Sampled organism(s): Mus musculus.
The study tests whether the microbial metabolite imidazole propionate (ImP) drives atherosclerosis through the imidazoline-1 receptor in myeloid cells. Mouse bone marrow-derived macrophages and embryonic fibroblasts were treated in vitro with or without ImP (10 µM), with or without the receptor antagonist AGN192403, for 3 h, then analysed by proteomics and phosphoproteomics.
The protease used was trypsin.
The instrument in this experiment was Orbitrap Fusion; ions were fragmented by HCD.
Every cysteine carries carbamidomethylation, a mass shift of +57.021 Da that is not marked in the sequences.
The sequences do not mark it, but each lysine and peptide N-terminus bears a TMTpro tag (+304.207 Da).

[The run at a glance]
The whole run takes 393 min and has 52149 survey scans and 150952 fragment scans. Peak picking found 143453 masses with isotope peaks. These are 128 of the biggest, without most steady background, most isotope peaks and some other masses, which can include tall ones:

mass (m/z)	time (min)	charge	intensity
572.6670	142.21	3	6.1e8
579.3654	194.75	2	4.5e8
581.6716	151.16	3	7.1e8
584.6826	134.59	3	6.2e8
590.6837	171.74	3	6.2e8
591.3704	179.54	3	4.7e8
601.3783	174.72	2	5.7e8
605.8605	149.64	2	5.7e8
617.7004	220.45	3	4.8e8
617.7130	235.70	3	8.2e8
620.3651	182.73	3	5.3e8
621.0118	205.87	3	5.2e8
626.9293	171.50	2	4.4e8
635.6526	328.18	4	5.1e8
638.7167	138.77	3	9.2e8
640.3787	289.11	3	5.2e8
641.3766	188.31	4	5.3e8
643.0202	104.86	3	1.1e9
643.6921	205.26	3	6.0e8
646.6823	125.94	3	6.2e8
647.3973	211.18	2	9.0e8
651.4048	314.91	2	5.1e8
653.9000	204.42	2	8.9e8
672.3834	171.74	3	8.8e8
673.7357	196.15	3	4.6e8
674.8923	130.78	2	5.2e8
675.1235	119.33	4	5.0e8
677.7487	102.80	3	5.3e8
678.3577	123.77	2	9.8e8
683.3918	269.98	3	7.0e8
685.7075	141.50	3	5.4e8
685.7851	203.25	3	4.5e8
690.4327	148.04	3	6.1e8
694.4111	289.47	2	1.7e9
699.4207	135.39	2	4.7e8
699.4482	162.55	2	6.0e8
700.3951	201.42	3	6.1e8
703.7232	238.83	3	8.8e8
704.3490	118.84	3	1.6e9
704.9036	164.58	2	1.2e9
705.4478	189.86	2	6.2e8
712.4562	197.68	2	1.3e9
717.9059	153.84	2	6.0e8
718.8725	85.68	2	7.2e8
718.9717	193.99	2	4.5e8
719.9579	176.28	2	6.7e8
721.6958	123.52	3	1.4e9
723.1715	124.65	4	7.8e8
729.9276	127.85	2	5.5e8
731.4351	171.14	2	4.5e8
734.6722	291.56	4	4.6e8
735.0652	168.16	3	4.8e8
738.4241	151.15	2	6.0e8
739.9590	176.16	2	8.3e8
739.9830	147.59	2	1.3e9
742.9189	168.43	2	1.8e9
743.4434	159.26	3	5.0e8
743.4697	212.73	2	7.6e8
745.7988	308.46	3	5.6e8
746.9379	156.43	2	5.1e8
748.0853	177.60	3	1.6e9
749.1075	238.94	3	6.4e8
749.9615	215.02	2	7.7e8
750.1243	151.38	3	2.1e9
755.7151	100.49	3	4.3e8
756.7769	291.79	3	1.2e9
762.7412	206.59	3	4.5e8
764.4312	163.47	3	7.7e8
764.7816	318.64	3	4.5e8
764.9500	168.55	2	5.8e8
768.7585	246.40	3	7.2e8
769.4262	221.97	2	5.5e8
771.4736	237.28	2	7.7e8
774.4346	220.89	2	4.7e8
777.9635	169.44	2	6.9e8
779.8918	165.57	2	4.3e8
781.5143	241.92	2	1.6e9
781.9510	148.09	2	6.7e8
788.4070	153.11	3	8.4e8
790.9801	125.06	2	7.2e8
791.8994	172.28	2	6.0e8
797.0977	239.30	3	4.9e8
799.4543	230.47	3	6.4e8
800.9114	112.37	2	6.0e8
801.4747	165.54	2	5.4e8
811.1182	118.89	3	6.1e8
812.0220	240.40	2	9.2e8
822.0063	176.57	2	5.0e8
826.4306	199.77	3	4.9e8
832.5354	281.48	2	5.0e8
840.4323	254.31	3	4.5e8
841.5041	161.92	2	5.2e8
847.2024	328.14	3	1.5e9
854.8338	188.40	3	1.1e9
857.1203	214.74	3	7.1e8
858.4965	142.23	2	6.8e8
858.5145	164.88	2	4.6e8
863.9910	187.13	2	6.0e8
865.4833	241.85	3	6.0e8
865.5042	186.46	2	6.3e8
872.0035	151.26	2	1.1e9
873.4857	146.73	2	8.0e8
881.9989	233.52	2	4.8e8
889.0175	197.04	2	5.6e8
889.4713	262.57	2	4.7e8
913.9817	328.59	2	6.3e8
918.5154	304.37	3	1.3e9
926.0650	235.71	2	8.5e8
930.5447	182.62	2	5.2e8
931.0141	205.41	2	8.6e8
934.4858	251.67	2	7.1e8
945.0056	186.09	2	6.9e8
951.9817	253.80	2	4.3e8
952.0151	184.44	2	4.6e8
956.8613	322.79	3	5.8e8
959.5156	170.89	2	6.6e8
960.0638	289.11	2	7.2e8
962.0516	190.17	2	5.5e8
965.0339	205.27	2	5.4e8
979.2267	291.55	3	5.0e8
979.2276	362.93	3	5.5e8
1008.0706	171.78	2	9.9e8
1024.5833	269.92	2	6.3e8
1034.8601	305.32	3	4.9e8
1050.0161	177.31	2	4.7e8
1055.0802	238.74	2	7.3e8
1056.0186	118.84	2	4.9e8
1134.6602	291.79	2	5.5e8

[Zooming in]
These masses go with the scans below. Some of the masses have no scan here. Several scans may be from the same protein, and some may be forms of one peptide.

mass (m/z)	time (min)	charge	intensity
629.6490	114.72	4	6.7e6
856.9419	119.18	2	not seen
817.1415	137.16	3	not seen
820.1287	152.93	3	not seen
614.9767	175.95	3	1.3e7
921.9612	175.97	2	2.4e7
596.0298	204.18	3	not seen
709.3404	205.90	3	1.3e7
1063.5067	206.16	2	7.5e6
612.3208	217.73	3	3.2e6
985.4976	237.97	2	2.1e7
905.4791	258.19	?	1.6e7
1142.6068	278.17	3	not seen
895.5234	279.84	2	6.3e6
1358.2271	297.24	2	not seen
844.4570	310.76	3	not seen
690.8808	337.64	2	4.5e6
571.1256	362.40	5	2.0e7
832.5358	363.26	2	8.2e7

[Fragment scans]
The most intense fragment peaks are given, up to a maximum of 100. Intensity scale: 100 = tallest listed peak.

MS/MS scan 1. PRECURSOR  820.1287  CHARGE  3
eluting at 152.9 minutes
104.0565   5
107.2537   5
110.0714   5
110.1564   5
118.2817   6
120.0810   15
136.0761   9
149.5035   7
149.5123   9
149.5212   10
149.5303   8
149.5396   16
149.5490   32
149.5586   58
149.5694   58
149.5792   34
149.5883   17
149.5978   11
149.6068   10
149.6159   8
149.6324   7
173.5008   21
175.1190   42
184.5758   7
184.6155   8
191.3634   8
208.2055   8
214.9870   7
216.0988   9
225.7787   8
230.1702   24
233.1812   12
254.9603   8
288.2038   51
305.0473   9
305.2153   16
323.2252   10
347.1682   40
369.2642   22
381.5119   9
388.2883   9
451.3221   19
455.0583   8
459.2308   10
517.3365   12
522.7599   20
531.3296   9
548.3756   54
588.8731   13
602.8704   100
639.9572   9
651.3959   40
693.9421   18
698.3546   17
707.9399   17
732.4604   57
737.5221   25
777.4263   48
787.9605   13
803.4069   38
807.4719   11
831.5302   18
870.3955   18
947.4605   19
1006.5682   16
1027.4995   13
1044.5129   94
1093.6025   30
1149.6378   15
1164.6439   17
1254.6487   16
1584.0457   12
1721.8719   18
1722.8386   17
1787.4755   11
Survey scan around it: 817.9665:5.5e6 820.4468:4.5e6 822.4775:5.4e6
Rank 1: KPAQGNPLPPQIFN(+0.98)GDR (prob. 98%)
Fragment assignments: 120.0810 [immonium F], 175.1190 [y1], 305.2153 [intact tag], 347.1682 [y3], 369.2642 [b1 2+], 517.3365 [b4 2+], 522.7599 [y9 2+], 602.8704 [b6 2+], 651.3959 [b7 2+], 698.3546 [internal-PPQIFN(+0.98)], 707.9399 [b8 2+], 737.5221 [b1], 947.4605 [y8], 1044.5129 [y9], 1254.6487 [y11], 1721.8719 [y16]

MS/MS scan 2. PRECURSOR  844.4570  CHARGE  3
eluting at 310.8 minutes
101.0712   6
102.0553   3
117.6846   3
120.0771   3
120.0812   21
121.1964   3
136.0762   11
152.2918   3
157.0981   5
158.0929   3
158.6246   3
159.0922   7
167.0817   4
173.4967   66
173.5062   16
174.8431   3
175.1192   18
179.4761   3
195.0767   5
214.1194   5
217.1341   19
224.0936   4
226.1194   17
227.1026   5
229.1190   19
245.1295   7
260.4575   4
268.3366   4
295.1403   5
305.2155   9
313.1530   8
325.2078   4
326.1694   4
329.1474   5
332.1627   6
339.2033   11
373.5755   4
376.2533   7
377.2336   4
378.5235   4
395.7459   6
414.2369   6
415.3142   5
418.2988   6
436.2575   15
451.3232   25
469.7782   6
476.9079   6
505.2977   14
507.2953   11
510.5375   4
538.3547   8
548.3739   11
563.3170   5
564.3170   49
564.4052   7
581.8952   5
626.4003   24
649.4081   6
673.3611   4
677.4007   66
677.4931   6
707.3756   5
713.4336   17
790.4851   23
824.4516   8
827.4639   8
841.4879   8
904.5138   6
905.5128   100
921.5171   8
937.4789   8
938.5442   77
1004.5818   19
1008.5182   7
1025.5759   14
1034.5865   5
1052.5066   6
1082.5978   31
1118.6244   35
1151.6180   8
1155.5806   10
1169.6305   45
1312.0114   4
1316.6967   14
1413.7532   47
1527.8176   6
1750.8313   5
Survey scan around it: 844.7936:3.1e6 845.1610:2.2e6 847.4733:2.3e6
Rank 1: MAGILDVNPFSGSPQSPQLIR (prob. 99%)
Fragment assignments: 101.0712 [immonium Q], 120.0812 [immonium F], 158.0929 [y1-NH3], 175.1192 [y1], 214.1194 [internal-VN], 217.1341 [internal-PF-CO], 226.1194 [internal-PQ], 229.1190 [internal-LD], 245.1295 [internal-PF], 295.1403 [internal-SPQ-H2O], 305.2155 [intact tag], 313.1530 [internal-SPQ], 329.1474 [internal-DVN], 332.1627 [internal-PFS], 339.2033 [internal-PQL], 436.2575 [b1], 469.7782 [y8 2+], 507.2953 [b2], 564.3170 [b3], 626.4003 [y5], 649.4081 [a4], 677.4007 [b4], 707.3756 [y13 2+], 713.4336 [y6], 790.4851 [b5], 841.4879 [y7], 905.5128 [b6], 921.5171 [y8-NH3], 938.5442 [y8], 1004.5818 [b7], 1025.5759 [y9], 1082.5978 [y10], 1118.6244 [b8], 1151.6180 [y11-H2O], 1169.6305 [y11], 1316.6967 [y12], 1413.7532 [y13]

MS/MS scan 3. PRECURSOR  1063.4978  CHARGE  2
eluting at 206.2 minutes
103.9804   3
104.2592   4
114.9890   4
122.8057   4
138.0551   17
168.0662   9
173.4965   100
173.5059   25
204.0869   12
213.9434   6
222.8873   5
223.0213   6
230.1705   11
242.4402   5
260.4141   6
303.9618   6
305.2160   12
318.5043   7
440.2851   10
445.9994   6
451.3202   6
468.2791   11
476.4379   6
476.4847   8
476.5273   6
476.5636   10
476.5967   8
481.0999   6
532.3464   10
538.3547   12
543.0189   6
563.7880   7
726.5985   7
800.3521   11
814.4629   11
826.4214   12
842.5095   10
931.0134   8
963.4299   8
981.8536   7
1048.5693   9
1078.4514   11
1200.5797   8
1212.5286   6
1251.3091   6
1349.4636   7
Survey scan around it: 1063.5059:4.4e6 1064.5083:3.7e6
Rank 1: YCGDYDSFFESK (prob. 90%)
Fragment assignments: 305.2160 [intact tag], 440.2851 [a1], 451.3202 [y1], 468.2791 [b1], 538.3547 [y2], 800.3521 [b4], 814.4629 [y4], 963.4299 [b5], 1048.5693 [y6], 1078.4514 [b6]

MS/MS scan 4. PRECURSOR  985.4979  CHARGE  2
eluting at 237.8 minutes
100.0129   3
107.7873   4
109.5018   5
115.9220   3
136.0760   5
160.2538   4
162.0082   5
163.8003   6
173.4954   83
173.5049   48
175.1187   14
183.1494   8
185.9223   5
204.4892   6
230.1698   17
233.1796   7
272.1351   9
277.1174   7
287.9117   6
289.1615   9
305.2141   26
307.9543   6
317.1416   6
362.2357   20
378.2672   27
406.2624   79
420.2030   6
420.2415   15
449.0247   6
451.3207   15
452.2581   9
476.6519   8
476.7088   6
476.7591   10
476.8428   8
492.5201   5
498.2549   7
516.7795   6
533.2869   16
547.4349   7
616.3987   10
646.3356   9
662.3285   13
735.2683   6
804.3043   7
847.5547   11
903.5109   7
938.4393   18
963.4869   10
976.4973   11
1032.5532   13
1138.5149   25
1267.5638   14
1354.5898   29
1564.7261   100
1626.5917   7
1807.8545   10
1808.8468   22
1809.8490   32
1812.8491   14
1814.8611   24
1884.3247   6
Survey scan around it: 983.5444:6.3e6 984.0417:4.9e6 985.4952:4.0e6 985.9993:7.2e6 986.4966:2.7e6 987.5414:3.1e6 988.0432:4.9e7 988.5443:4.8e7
Rank 1: TPLSEAEFEEIMNR (prob. 99%)
Fragment assignments: 175.1187 [y1], 272.1351 [y2-NH3], 277.1174 [internal-EF], 289.1615 [y2], 305.2141 [intact tag], 378.2672 [a1], 406.2624 [b1], 420.2030 [y3], 498.2549 [internal-PLSEA], 533.2869 [y4], 616.3987 [b3], 662.3285 [y5], 903.5109 [b6], 938.4393 [y7], 976.4973 [precursor-H2O 2+], 1032.5532 [b7], 1138.5149 [y9], 1267.5638 [y10], 1354.5898 [y11], 1564.7261 [y13]

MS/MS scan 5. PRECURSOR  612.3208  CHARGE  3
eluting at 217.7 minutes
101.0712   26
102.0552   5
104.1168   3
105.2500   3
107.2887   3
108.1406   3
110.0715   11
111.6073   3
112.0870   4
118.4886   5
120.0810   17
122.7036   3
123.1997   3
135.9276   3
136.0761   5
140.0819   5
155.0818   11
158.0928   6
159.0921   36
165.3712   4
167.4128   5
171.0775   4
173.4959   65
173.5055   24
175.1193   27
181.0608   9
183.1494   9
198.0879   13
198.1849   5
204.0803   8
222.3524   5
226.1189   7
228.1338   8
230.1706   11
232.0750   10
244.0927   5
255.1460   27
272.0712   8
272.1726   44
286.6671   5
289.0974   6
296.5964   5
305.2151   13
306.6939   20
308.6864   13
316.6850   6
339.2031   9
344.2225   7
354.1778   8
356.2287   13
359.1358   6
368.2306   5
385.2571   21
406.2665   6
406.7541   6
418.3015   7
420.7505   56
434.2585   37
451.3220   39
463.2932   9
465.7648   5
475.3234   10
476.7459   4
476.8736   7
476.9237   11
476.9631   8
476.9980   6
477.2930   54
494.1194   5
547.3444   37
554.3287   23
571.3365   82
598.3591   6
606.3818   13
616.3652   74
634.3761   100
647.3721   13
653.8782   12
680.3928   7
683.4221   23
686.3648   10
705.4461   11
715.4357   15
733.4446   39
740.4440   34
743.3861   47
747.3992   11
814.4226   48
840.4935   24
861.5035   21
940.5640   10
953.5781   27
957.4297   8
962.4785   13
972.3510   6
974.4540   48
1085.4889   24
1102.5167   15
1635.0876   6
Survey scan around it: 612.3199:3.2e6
Rank 1: ELSVQCAGDWLPR (prob. 99%)
Fragment assignments: 101.0712 [immonium Q], 102.0552 [immonium E], 112.0870 [immonium R-NH3], 158.0928 [y1-NH3], 159.0921 [immonium W], 175.1193 [y1], 204.0803 [internal-CA-CO], 228.1338 [internal-VQ], 232.0750 [internal-CA], 244.0927 [internal-AGD], 255.1460 [y2-NH3], 272.1726 [y2], 289.0974 [internal-QC], 305.2151 [intact tag], 359.1358 [internal-GDW], 368.2306 [y3-NH3], 385.2571 [y3], 406.2665 [a1], 434.2585 [b1], 547.3444 [b2], 571.3365 [y4], 606.3818 [a3], 616.3652 [b3-H2O], 634.3761 [b3], 686.3648 [y5], 705.4461 [a4], 715.4357 [b4-H2O], 733.4446 [b4], 743.3861 [y6], 814.4226 [y7], 861.5035 [b5], 957.4297 [y8-NH3], 974.4540 [y8], 1085.4889 [y9-NH3], 1102.5167 [y9]
Likely also present: GIHVEIPGAQAESLGPLQVAR, 4+, precursor 612.35. Ions: 475.3234 [b2], 683.4221 [y6], 740.4440 [y7], 840.4935 [b5], 940.5640 [y9], 953.5781 [b6]

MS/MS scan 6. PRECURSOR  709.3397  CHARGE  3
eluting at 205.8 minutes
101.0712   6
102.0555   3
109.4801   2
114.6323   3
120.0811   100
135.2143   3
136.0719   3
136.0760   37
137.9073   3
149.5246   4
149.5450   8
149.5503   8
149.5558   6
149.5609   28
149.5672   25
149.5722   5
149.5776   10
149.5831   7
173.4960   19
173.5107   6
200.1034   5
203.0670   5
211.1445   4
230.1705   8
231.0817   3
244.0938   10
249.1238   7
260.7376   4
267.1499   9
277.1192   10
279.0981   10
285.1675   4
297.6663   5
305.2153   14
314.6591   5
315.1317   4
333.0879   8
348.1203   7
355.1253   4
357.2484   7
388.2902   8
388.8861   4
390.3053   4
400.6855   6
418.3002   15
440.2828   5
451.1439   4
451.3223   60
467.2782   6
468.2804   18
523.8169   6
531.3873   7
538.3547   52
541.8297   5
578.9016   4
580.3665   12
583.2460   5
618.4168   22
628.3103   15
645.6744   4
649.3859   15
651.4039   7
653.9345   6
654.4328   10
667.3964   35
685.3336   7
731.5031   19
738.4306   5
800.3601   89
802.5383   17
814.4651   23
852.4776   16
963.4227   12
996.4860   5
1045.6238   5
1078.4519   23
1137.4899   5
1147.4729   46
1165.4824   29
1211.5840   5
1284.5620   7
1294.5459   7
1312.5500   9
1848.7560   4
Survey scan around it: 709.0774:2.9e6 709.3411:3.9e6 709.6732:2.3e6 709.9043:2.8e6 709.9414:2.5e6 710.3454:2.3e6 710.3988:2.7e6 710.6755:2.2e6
The same neutral mass as scan 3, in a different charge state and at about the same time. The peaks in common include scan 3's b1, b4, b5, b6, y1, y2 and y4.
Rank 1: YCGDYDSFFESK (prob. 99%)
Fragment assignments: 102.0555 [immonium E], 120.0811 [immonium F], 136.0760 [immonium Y], 203.0670 [internal-DS], 249.1238 [internal-FE-CO], 277.1192 [internal-FE], 279.0981 [internal-DY], 305.2153 [intact tag], 333.0879 [internal-CGD], 440.2828 [a1], 451.1439 [internal-GDYD], 451.3223 [y1], 468.2804 [b1], 538.3547 [y2], 628.3103 [b2], 649.3859 [y3-H2O], 667.3964 [y3], 685.3336 [b3], 800.3601 [b4], 814.4651 [y4], 963.4227 [b5], 1078.4519 [b6], 1137.4899 [a7], 1147.4729 [b7-H2O], 1165.4824 [b7], 1284.5620 [a8], 1294.5459 [b8-H2O], 1312.5500 [b8]

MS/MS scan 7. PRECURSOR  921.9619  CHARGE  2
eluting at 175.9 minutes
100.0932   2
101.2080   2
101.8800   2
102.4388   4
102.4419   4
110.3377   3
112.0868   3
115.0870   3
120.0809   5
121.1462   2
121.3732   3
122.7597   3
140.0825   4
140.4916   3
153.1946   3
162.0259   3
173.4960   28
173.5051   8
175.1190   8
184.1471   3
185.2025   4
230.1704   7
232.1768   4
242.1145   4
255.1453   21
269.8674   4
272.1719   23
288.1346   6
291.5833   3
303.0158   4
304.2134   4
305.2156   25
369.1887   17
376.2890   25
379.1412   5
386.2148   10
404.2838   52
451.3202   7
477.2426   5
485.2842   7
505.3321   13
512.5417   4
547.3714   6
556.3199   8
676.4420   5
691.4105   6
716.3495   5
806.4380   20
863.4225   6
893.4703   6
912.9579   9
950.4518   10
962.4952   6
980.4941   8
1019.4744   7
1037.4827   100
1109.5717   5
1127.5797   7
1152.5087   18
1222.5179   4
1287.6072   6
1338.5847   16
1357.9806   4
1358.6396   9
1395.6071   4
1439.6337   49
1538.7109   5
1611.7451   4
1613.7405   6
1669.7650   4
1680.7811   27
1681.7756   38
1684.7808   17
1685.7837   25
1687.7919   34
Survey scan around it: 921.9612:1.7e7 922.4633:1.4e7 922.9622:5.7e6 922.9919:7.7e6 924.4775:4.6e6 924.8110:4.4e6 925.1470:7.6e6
Rank 1: VTWDSSFCAVNPR (prob. 99%)
Fragment assignments: 112.0868 [immonium R-NH3], 120.0809 [immonium F], 175.1190 [y1], 255.1453 [y2-NH3], 272.1719 [y2], 288.1346 [internal-TW], 305.2156 [intact tag], 369.1887 [y3-NH3], 376.2890 [a1], 379.1412 [internal-FCA], 386.2148 [y3], 404.2838 [b1], 485.2842 [y4], 505.3321 [b2], 556.3199 [y5], 691.4105 [b3], 716.3495 [y6], 806.4380 [b4], 863.4225 [y7], 893.4703 [b5], 912.9579 [precursor-H2O 2+], 950.4518 [y8], 962.4952 [b6-H2O], 980.4941 [b6], 1019.4744 [y9-H2O], 1037.4827 [y9], 1109.5717 [b7-H2O], 1127.5797 [b7], 1152.5087 [y10], 1287.6072 [b8], 1338.5847 [y11], 1358.6396 [b9], 1439.6337 [y12]

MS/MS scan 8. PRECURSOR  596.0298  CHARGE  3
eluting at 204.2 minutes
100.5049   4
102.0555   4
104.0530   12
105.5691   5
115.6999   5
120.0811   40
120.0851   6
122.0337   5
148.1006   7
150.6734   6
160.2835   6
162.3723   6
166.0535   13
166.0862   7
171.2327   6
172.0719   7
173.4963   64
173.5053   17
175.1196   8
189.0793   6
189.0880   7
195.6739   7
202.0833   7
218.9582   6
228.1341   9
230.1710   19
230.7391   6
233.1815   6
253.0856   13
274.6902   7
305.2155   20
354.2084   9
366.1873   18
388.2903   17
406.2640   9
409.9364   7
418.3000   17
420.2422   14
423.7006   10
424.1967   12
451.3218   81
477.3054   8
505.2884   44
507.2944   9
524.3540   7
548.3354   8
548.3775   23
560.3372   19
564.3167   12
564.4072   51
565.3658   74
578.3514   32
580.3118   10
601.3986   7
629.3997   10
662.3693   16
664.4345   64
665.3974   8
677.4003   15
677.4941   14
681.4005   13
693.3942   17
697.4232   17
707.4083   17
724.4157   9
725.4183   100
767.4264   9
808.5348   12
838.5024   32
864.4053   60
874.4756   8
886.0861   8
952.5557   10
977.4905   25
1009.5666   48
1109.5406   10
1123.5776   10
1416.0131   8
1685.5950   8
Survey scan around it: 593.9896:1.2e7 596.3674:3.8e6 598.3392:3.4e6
Rank 1: unidentified

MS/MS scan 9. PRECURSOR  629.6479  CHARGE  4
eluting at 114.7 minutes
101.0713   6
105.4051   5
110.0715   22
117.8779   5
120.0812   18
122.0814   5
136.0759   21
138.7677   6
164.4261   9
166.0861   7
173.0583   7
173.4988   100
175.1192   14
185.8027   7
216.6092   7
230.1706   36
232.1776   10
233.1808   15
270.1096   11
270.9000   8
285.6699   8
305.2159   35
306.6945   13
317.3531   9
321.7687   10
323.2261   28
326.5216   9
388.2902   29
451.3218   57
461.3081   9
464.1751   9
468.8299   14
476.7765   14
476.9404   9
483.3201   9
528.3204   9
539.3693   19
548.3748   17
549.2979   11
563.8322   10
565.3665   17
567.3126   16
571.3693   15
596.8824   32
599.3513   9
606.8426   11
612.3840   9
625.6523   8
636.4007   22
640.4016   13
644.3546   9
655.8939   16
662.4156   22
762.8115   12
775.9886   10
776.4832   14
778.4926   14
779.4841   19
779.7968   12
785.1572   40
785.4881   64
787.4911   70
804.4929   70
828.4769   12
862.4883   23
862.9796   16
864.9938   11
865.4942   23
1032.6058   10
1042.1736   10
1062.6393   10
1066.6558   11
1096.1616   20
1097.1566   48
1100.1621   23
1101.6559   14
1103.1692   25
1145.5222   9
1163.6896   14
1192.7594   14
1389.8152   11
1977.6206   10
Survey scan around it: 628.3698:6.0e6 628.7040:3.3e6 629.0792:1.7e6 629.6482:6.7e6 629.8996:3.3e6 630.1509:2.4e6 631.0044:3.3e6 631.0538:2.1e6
Rank 1: KNILDSKPAANK (prob. 99%)
Fragment assignments: 305.2159 [intact tag], 451.3218 [y1], 539.3693 [b4 2+], 565.3665 [y2], 571.3693 [b7 3+], 596.8824 [b5 2+], 636.4007 [y3], 640.4016 [b6 2+], 662.4156 [y7 2+], 804.4929 [y5], 1192.7594 [b5]

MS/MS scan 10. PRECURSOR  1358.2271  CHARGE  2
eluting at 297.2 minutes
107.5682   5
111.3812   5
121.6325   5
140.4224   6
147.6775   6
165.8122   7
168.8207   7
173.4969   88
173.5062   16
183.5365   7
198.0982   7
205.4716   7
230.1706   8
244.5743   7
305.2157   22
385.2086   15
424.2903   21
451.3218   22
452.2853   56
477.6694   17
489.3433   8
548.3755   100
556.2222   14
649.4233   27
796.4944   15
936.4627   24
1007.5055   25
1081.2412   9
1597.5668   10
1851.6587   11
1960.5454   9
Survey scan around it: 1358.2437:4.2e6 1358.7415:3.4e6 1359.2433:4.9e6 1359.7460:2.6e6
Rank 1: unassigned

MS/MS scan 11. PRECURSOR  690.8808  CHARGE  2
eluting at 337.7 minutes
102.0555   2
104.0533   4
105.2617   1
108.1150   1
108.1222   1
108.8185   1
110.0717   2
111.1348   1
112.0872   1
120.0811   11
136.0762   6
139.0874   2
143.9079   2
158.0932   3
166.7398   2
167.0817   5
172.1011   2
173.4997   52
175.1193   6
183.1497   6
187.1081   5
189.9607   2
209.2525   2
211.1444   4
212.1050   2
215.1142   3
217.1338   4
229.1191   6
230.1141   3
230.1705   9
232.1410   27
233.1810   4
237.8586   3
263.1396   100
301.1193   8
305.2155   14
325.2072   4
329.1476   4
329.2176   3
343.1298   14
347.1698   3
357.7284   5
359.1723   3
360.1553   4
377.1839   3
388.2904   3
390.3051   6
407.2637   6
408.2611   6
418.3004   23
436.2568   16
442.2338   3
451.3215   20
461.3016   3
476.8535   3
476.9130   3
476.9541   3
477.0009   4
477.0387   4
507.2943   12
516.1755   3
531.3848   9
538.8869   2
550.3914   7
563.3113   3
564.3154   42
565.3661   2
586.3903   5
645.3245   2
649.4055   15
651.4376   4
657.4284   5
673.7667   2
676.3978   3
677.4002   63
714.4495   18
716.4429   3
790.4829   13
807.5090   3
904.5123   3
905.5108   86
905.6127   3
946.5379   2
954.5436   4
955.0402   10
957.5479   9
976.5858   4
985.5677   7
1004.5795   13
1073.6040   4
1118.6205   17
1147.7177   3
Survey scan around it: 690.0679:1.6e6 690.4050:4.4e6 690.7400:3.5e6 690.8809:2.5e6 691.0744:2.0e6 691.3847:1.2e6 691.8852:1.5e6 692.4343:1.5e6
Relative to scan 2, this peptide measures about 1150.60 Da lighter. Shared peaks include scan 2's b1, b2, b3, b4, b5, b6, b7 and b8.
Rank 1: MAGILDVNPF (prob. 99%)
Fragment assignments: 104.0533 [immonium M], 120.0811 [immonium F], 212.1050 [internal-NP], 229.1191 [internal-LD], 263.1396 [y2], 305.2155 [intact tag], 329.1476 [internal-DVN], 359.1723 [y3-H2O], 360.1553 [y3-NH3], 377.1839 [y3], 408.2611 [a1], 436.2568 [b1], 442.2338 [internal-LDVN], 507.2943 [b2], 564.3154 [b3], 649.4055 [a4], 677.4002 [b4], 790.4829 [b5], 905.5108 [b6], 976.5858 [a7], 1004.5795 [b7], 1118.6205 [b8]

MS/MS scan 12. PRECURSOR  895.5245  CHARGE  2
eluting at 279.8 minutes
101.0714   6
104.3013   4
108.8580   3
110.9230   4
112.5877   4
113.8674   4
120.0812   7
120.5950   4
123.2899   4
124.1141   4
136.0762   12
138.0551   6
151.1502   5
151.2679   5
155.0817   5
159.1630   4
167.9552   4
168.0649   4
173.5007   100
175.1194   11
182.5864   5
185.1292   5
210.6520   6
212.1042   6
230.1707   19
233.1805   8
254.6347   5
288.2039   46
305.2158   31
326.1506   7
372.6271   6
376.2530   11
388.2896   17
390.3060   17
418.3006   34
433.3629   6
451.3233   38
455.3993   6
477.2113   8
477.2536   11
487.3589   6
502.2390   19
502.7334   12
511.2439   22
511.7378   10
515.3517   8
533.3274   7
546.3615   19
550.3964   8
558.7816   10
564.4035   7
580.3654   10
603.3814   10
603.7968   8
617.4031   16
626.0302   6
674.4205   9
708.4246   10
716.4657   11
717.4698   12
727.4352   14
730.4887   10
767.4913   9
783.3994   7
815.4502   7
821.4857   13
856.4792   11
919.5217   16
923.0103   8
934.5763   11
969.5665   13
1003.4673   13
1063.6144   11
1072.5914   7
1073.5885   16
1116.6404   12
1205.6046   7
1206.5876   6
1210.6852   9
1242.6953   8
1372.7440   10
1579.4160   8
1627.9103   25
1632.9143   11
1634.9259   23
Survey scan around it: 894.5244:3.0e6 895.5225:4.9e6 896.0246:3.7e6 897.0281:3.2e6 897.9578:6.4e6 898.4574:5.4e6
Rank 1: LQQFLEFKE (prob. 99%)
Fragment assignments: 101.0714 [immonium Q], 120.0812 [immonium F], 305.2158 [intact tag], 390.3060 [a1], 418.3006 [b1], 546.3615 [b2], 580.3654 [y2], 674.4205 [b3], 727.4352 [y3], 821.4857 [b4], 856.4792 [y4], 934.5763 [b5], 969.5665 [y5], 1063.6144 [b6], 1116.6404 [y6], 1210.6852 [b7], 1372.7440 [y8]

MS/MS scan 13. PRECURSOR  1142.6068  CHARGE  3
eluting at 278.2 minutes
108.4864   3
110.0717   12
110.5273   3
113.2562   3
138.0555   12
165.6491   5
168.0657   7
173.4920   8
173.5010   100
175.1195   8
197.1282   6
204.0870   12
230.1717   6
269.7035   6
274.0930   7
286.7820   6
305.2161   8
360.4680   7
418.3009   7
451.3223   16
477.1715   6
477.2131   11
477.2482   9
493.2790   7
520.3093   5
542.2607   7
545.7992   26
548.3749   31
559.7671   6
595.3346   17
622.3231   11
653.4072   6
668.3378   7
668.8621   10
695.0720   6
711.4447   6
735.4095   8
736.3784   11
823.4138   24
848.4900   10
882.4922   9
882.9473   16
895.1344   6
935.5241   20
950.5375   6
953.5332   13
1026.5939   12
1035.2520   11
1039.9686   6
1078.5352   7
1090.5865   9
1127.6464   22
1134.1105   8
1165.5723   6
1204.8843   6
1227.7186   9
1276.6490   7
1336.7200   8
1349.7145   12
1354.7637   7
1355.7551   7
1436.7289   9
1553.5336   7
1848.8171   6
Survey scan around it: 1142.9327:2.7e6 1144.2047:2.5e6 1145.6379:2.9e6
Rank 1: IYATEAHVFPVQPPFAEASDECLPK selected as M+1 (prob. 85%)
Fragment assignments: 110.0717 [immonium H], 305.2161 [intact tag], 418.3009 [b1], 451.3223 [y1], 542.2607 [internal-PPFAE], 545.7992 [b7 2+], 548.3749 [y2], 595.3346 [b8 2+], 668.8621 [b9 2+], 882.4922 [b5], 882.9473 [y13 2+], 935.5241 [b6-H2O], 950.5375 [y5], 953.5332 [b6], 1090.5865 [b7], 1336.7200 [b9]

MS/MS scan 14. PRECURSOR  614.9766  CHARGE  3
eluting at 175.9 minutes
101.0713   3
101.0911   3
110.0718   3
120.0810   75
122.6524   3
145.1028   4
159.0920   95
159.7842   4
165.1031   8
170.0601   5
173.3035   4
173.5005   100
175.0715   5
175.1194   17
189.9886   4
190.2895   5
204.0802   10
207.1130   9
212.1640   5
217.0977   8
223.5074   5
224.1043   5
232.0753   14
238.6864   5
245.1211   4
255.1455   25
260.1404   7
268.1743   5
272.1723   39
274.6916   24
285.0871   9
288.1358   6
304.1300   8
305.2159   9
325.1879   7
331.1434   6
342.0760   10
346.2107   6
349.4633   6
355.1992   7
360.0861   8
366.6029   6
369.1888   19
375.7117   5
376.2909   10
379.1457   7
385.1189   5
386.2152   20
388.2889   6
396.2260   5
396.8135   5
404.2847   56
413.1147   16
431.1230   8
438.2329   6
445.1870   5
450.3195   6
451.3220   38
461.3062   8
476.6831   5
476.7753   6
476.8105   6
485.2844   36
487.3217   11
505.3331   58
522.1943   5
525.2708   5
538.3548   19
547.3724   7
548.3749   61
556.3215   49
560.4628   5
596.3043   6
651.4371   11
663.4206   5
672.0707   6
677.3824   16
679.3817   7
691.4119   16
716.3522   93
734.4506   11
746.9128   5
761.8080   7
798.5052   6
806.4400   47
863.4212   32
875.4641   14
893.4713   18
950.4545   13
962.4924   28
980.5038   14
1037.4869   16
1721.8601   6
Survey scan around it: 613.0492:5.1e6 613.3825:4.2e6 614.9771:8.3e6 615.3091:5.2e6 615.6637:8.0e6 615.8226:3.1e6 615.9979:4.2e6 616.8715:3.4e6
Same neutral mass as scan 7, at another charge and at about the same time. Recurring here: that scan's y2, y3, y4, y5, y6, y7, y8 and y9.
Rank 1: VTWDSSFCAVNPR (prob. 99%)
Fragment assignments: 120.0810 [immonium F], 159.0920 [immonium W], 175.0715 [internal-SS], 175.1194 [y1], 204.0802 [internal-CA-CO], 232.0753 [internal-CA], 255.1455 [y2-NH3], 260.1404 [internal-TW-CO], 272.1723 [y2], 288.1358 [internal-TW], 305.2159 [intact tag], 331.1434 [internal-CAV], 369.1888 [y3-NH3], 376.2909 [a1], 379.1457 [internal-FCA], 386.2152 [y3], 404.2847 [b1], 445.1870 [internal-CAVN], 485.2844 [y4], 487.3217 [b2-H2O], 505.3331 [b2], 556.3215 [y5], 663.4206 [a3], 691.4119 [b3], 716.3522 [y6], 806.4400 [b4], 863.4212 [y7], 875.4641 [b5-H2O], 893.4713 [b5], 950.4545 [y8], 962.4924 [b6-H2O], 980.5038 [b6], 1037.4869 [y9]

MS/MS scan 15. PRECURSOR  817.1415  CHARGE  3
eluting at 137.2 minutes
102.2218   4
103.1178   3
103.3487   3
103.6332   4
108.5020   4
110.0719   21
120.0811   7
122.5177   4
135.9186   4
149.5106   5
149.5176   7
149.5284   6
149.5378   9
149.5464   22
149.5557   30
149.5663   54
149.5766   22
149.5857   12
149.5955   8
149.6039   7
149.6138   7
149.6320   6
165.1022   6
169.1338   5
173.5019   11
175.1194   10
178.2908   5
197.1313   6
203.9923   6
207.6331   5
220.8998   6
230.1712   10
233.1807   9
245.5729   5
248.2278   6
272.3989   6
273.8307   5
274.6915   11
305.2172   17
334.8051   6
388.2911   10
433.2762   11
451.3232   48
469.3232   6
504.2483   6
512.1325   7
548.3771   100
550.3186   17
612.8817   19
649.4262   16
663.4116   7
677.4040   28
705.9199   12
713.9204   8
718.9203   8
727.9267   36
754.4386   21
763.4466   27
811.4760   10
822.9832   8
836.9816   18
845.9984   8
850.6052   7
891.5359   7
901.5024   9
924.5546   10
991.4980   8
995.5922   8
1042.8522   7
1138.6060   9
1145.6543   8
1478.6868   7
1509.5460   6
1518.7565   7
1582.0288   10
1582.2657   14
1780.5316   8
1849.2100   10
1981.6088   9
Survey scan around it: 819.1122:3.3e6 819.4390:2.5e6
Rank 1: KLSSAEETAFQTPK (prob. 99%)
Fragment assignments: 120.0811 [immonium F], 274.6915 [y2 2+], 305.2172 [intact tag], 451.3232 [y1], 469.3232 [b3 2+], 548.3771 [y2], 612.8817 [b6 2+], 649.4262 [y3], 677.4040 [b7 2+], 718.9203 [b8-H2O 2+], 727.9267 [b8 2+], 754.4386 [b9-H2O 2+], 763.4466 [b9 2+], 811.4760 [precursor-NH3 3+], 836.9816 [b10 2+], 850.6052 [b2], 924.5546 [y5], 995.5922 [y6]

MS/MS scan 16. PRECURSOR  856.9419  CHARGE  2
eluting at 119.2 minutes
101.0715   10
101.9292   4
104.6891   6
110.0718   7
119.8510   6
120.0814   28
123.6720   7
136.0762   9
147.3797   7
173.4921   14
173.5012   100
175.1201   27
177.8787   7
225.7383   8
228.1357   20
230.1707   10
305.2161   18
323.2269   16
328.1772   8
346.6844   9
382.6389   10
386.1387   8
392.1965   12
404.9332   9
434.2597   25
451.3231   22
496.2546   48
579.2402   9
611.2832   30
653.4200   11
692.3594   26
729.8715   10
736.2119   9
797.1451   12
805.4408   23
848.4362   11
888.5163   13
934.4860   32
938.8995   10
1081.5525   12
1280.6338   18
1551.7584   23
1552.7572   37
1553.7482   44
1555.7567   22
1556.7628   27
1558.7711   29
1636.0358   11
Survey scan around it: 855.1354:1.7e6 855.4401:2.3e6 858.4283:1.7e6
Rank 1: ELNVQVDDSYAR (prob. 80%)
Fragment assignments: 101.0715 [immonium Q], 136.0762 [immonium Y], 175.1201 [y1], 305.2161 [intact tag], 392.1965 [y3-NH3], 434.2597 [b1], 496.2546 [y4], 611.2832 [y5], 848.4362 [precursor-NH3 2+], 888.5163 [b5]

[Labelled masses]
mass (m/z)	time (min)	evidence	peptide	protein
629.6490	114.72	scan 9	KNILDSKPAANK	Coro1c
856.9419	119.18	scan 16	ELNVQVDDSYAR (uncertain)	Plcd1, if the peptide is right
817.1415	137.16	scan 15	KLSSAEETAFQTPK	Ndc1
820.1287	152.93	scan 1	KPAQGNPLPPQIFN(+0.98)GDR	Sh3bgrl2
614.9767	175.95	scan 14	VTWDSSFCAVNPR	Coro1c
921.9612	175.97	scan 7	VTWDSSFCAVNPR	Coro1c
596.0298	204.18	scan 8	unlabelled	-
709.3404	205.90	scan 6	YCGDYDSFFESK	Sh3bgrl2
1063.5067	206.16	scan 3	YCGDYDSFFESK	Sh3bgrl2
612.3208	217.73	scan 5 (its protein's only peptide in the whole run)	ELSVQCAGDWLPR	Alg2 (rests on one peptide)
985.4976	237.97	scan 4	TPLSEAEFEEIMNR	Cpsf6
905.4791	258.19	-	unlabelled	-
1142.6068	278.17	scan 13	IYATEAHVFPVQPPFAEASDECLPK selected as M+1	Ndc1
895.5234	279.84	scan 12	LQQFLEFKE	Ndc1
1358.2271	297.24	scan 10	unlabelled	-
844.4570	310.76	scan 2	MAGILDVNPFSGSPQSPQLIR	Ndc1
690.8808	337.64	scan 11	MAGILDVNPF	Ndc1
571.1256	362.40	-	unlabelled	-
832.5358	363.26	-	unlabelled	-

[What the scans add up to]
- Scans 1, 3 and 6: 2 peptides of SH3 domain-binding glutamic acid-rich-like protein 2 (Sh3bgrl2, Q8BG73). These scans cover residues 58-86 of its 107 residues.
- Scans 2, 11, 12, 13 and 15: 5 peptides of Nucleoporin NDC1 (Ndc1, Q8VCB1). These scans cover residues 294-318, 404-417, 458-478 and 665-673 of its 673 residues.
- Scans 7, 9 and 14: 2 peptides of Coronin-1C (Coro1c, Q9WUM4). These scans cover residues 32-44 and 407-418 of its 474 residues.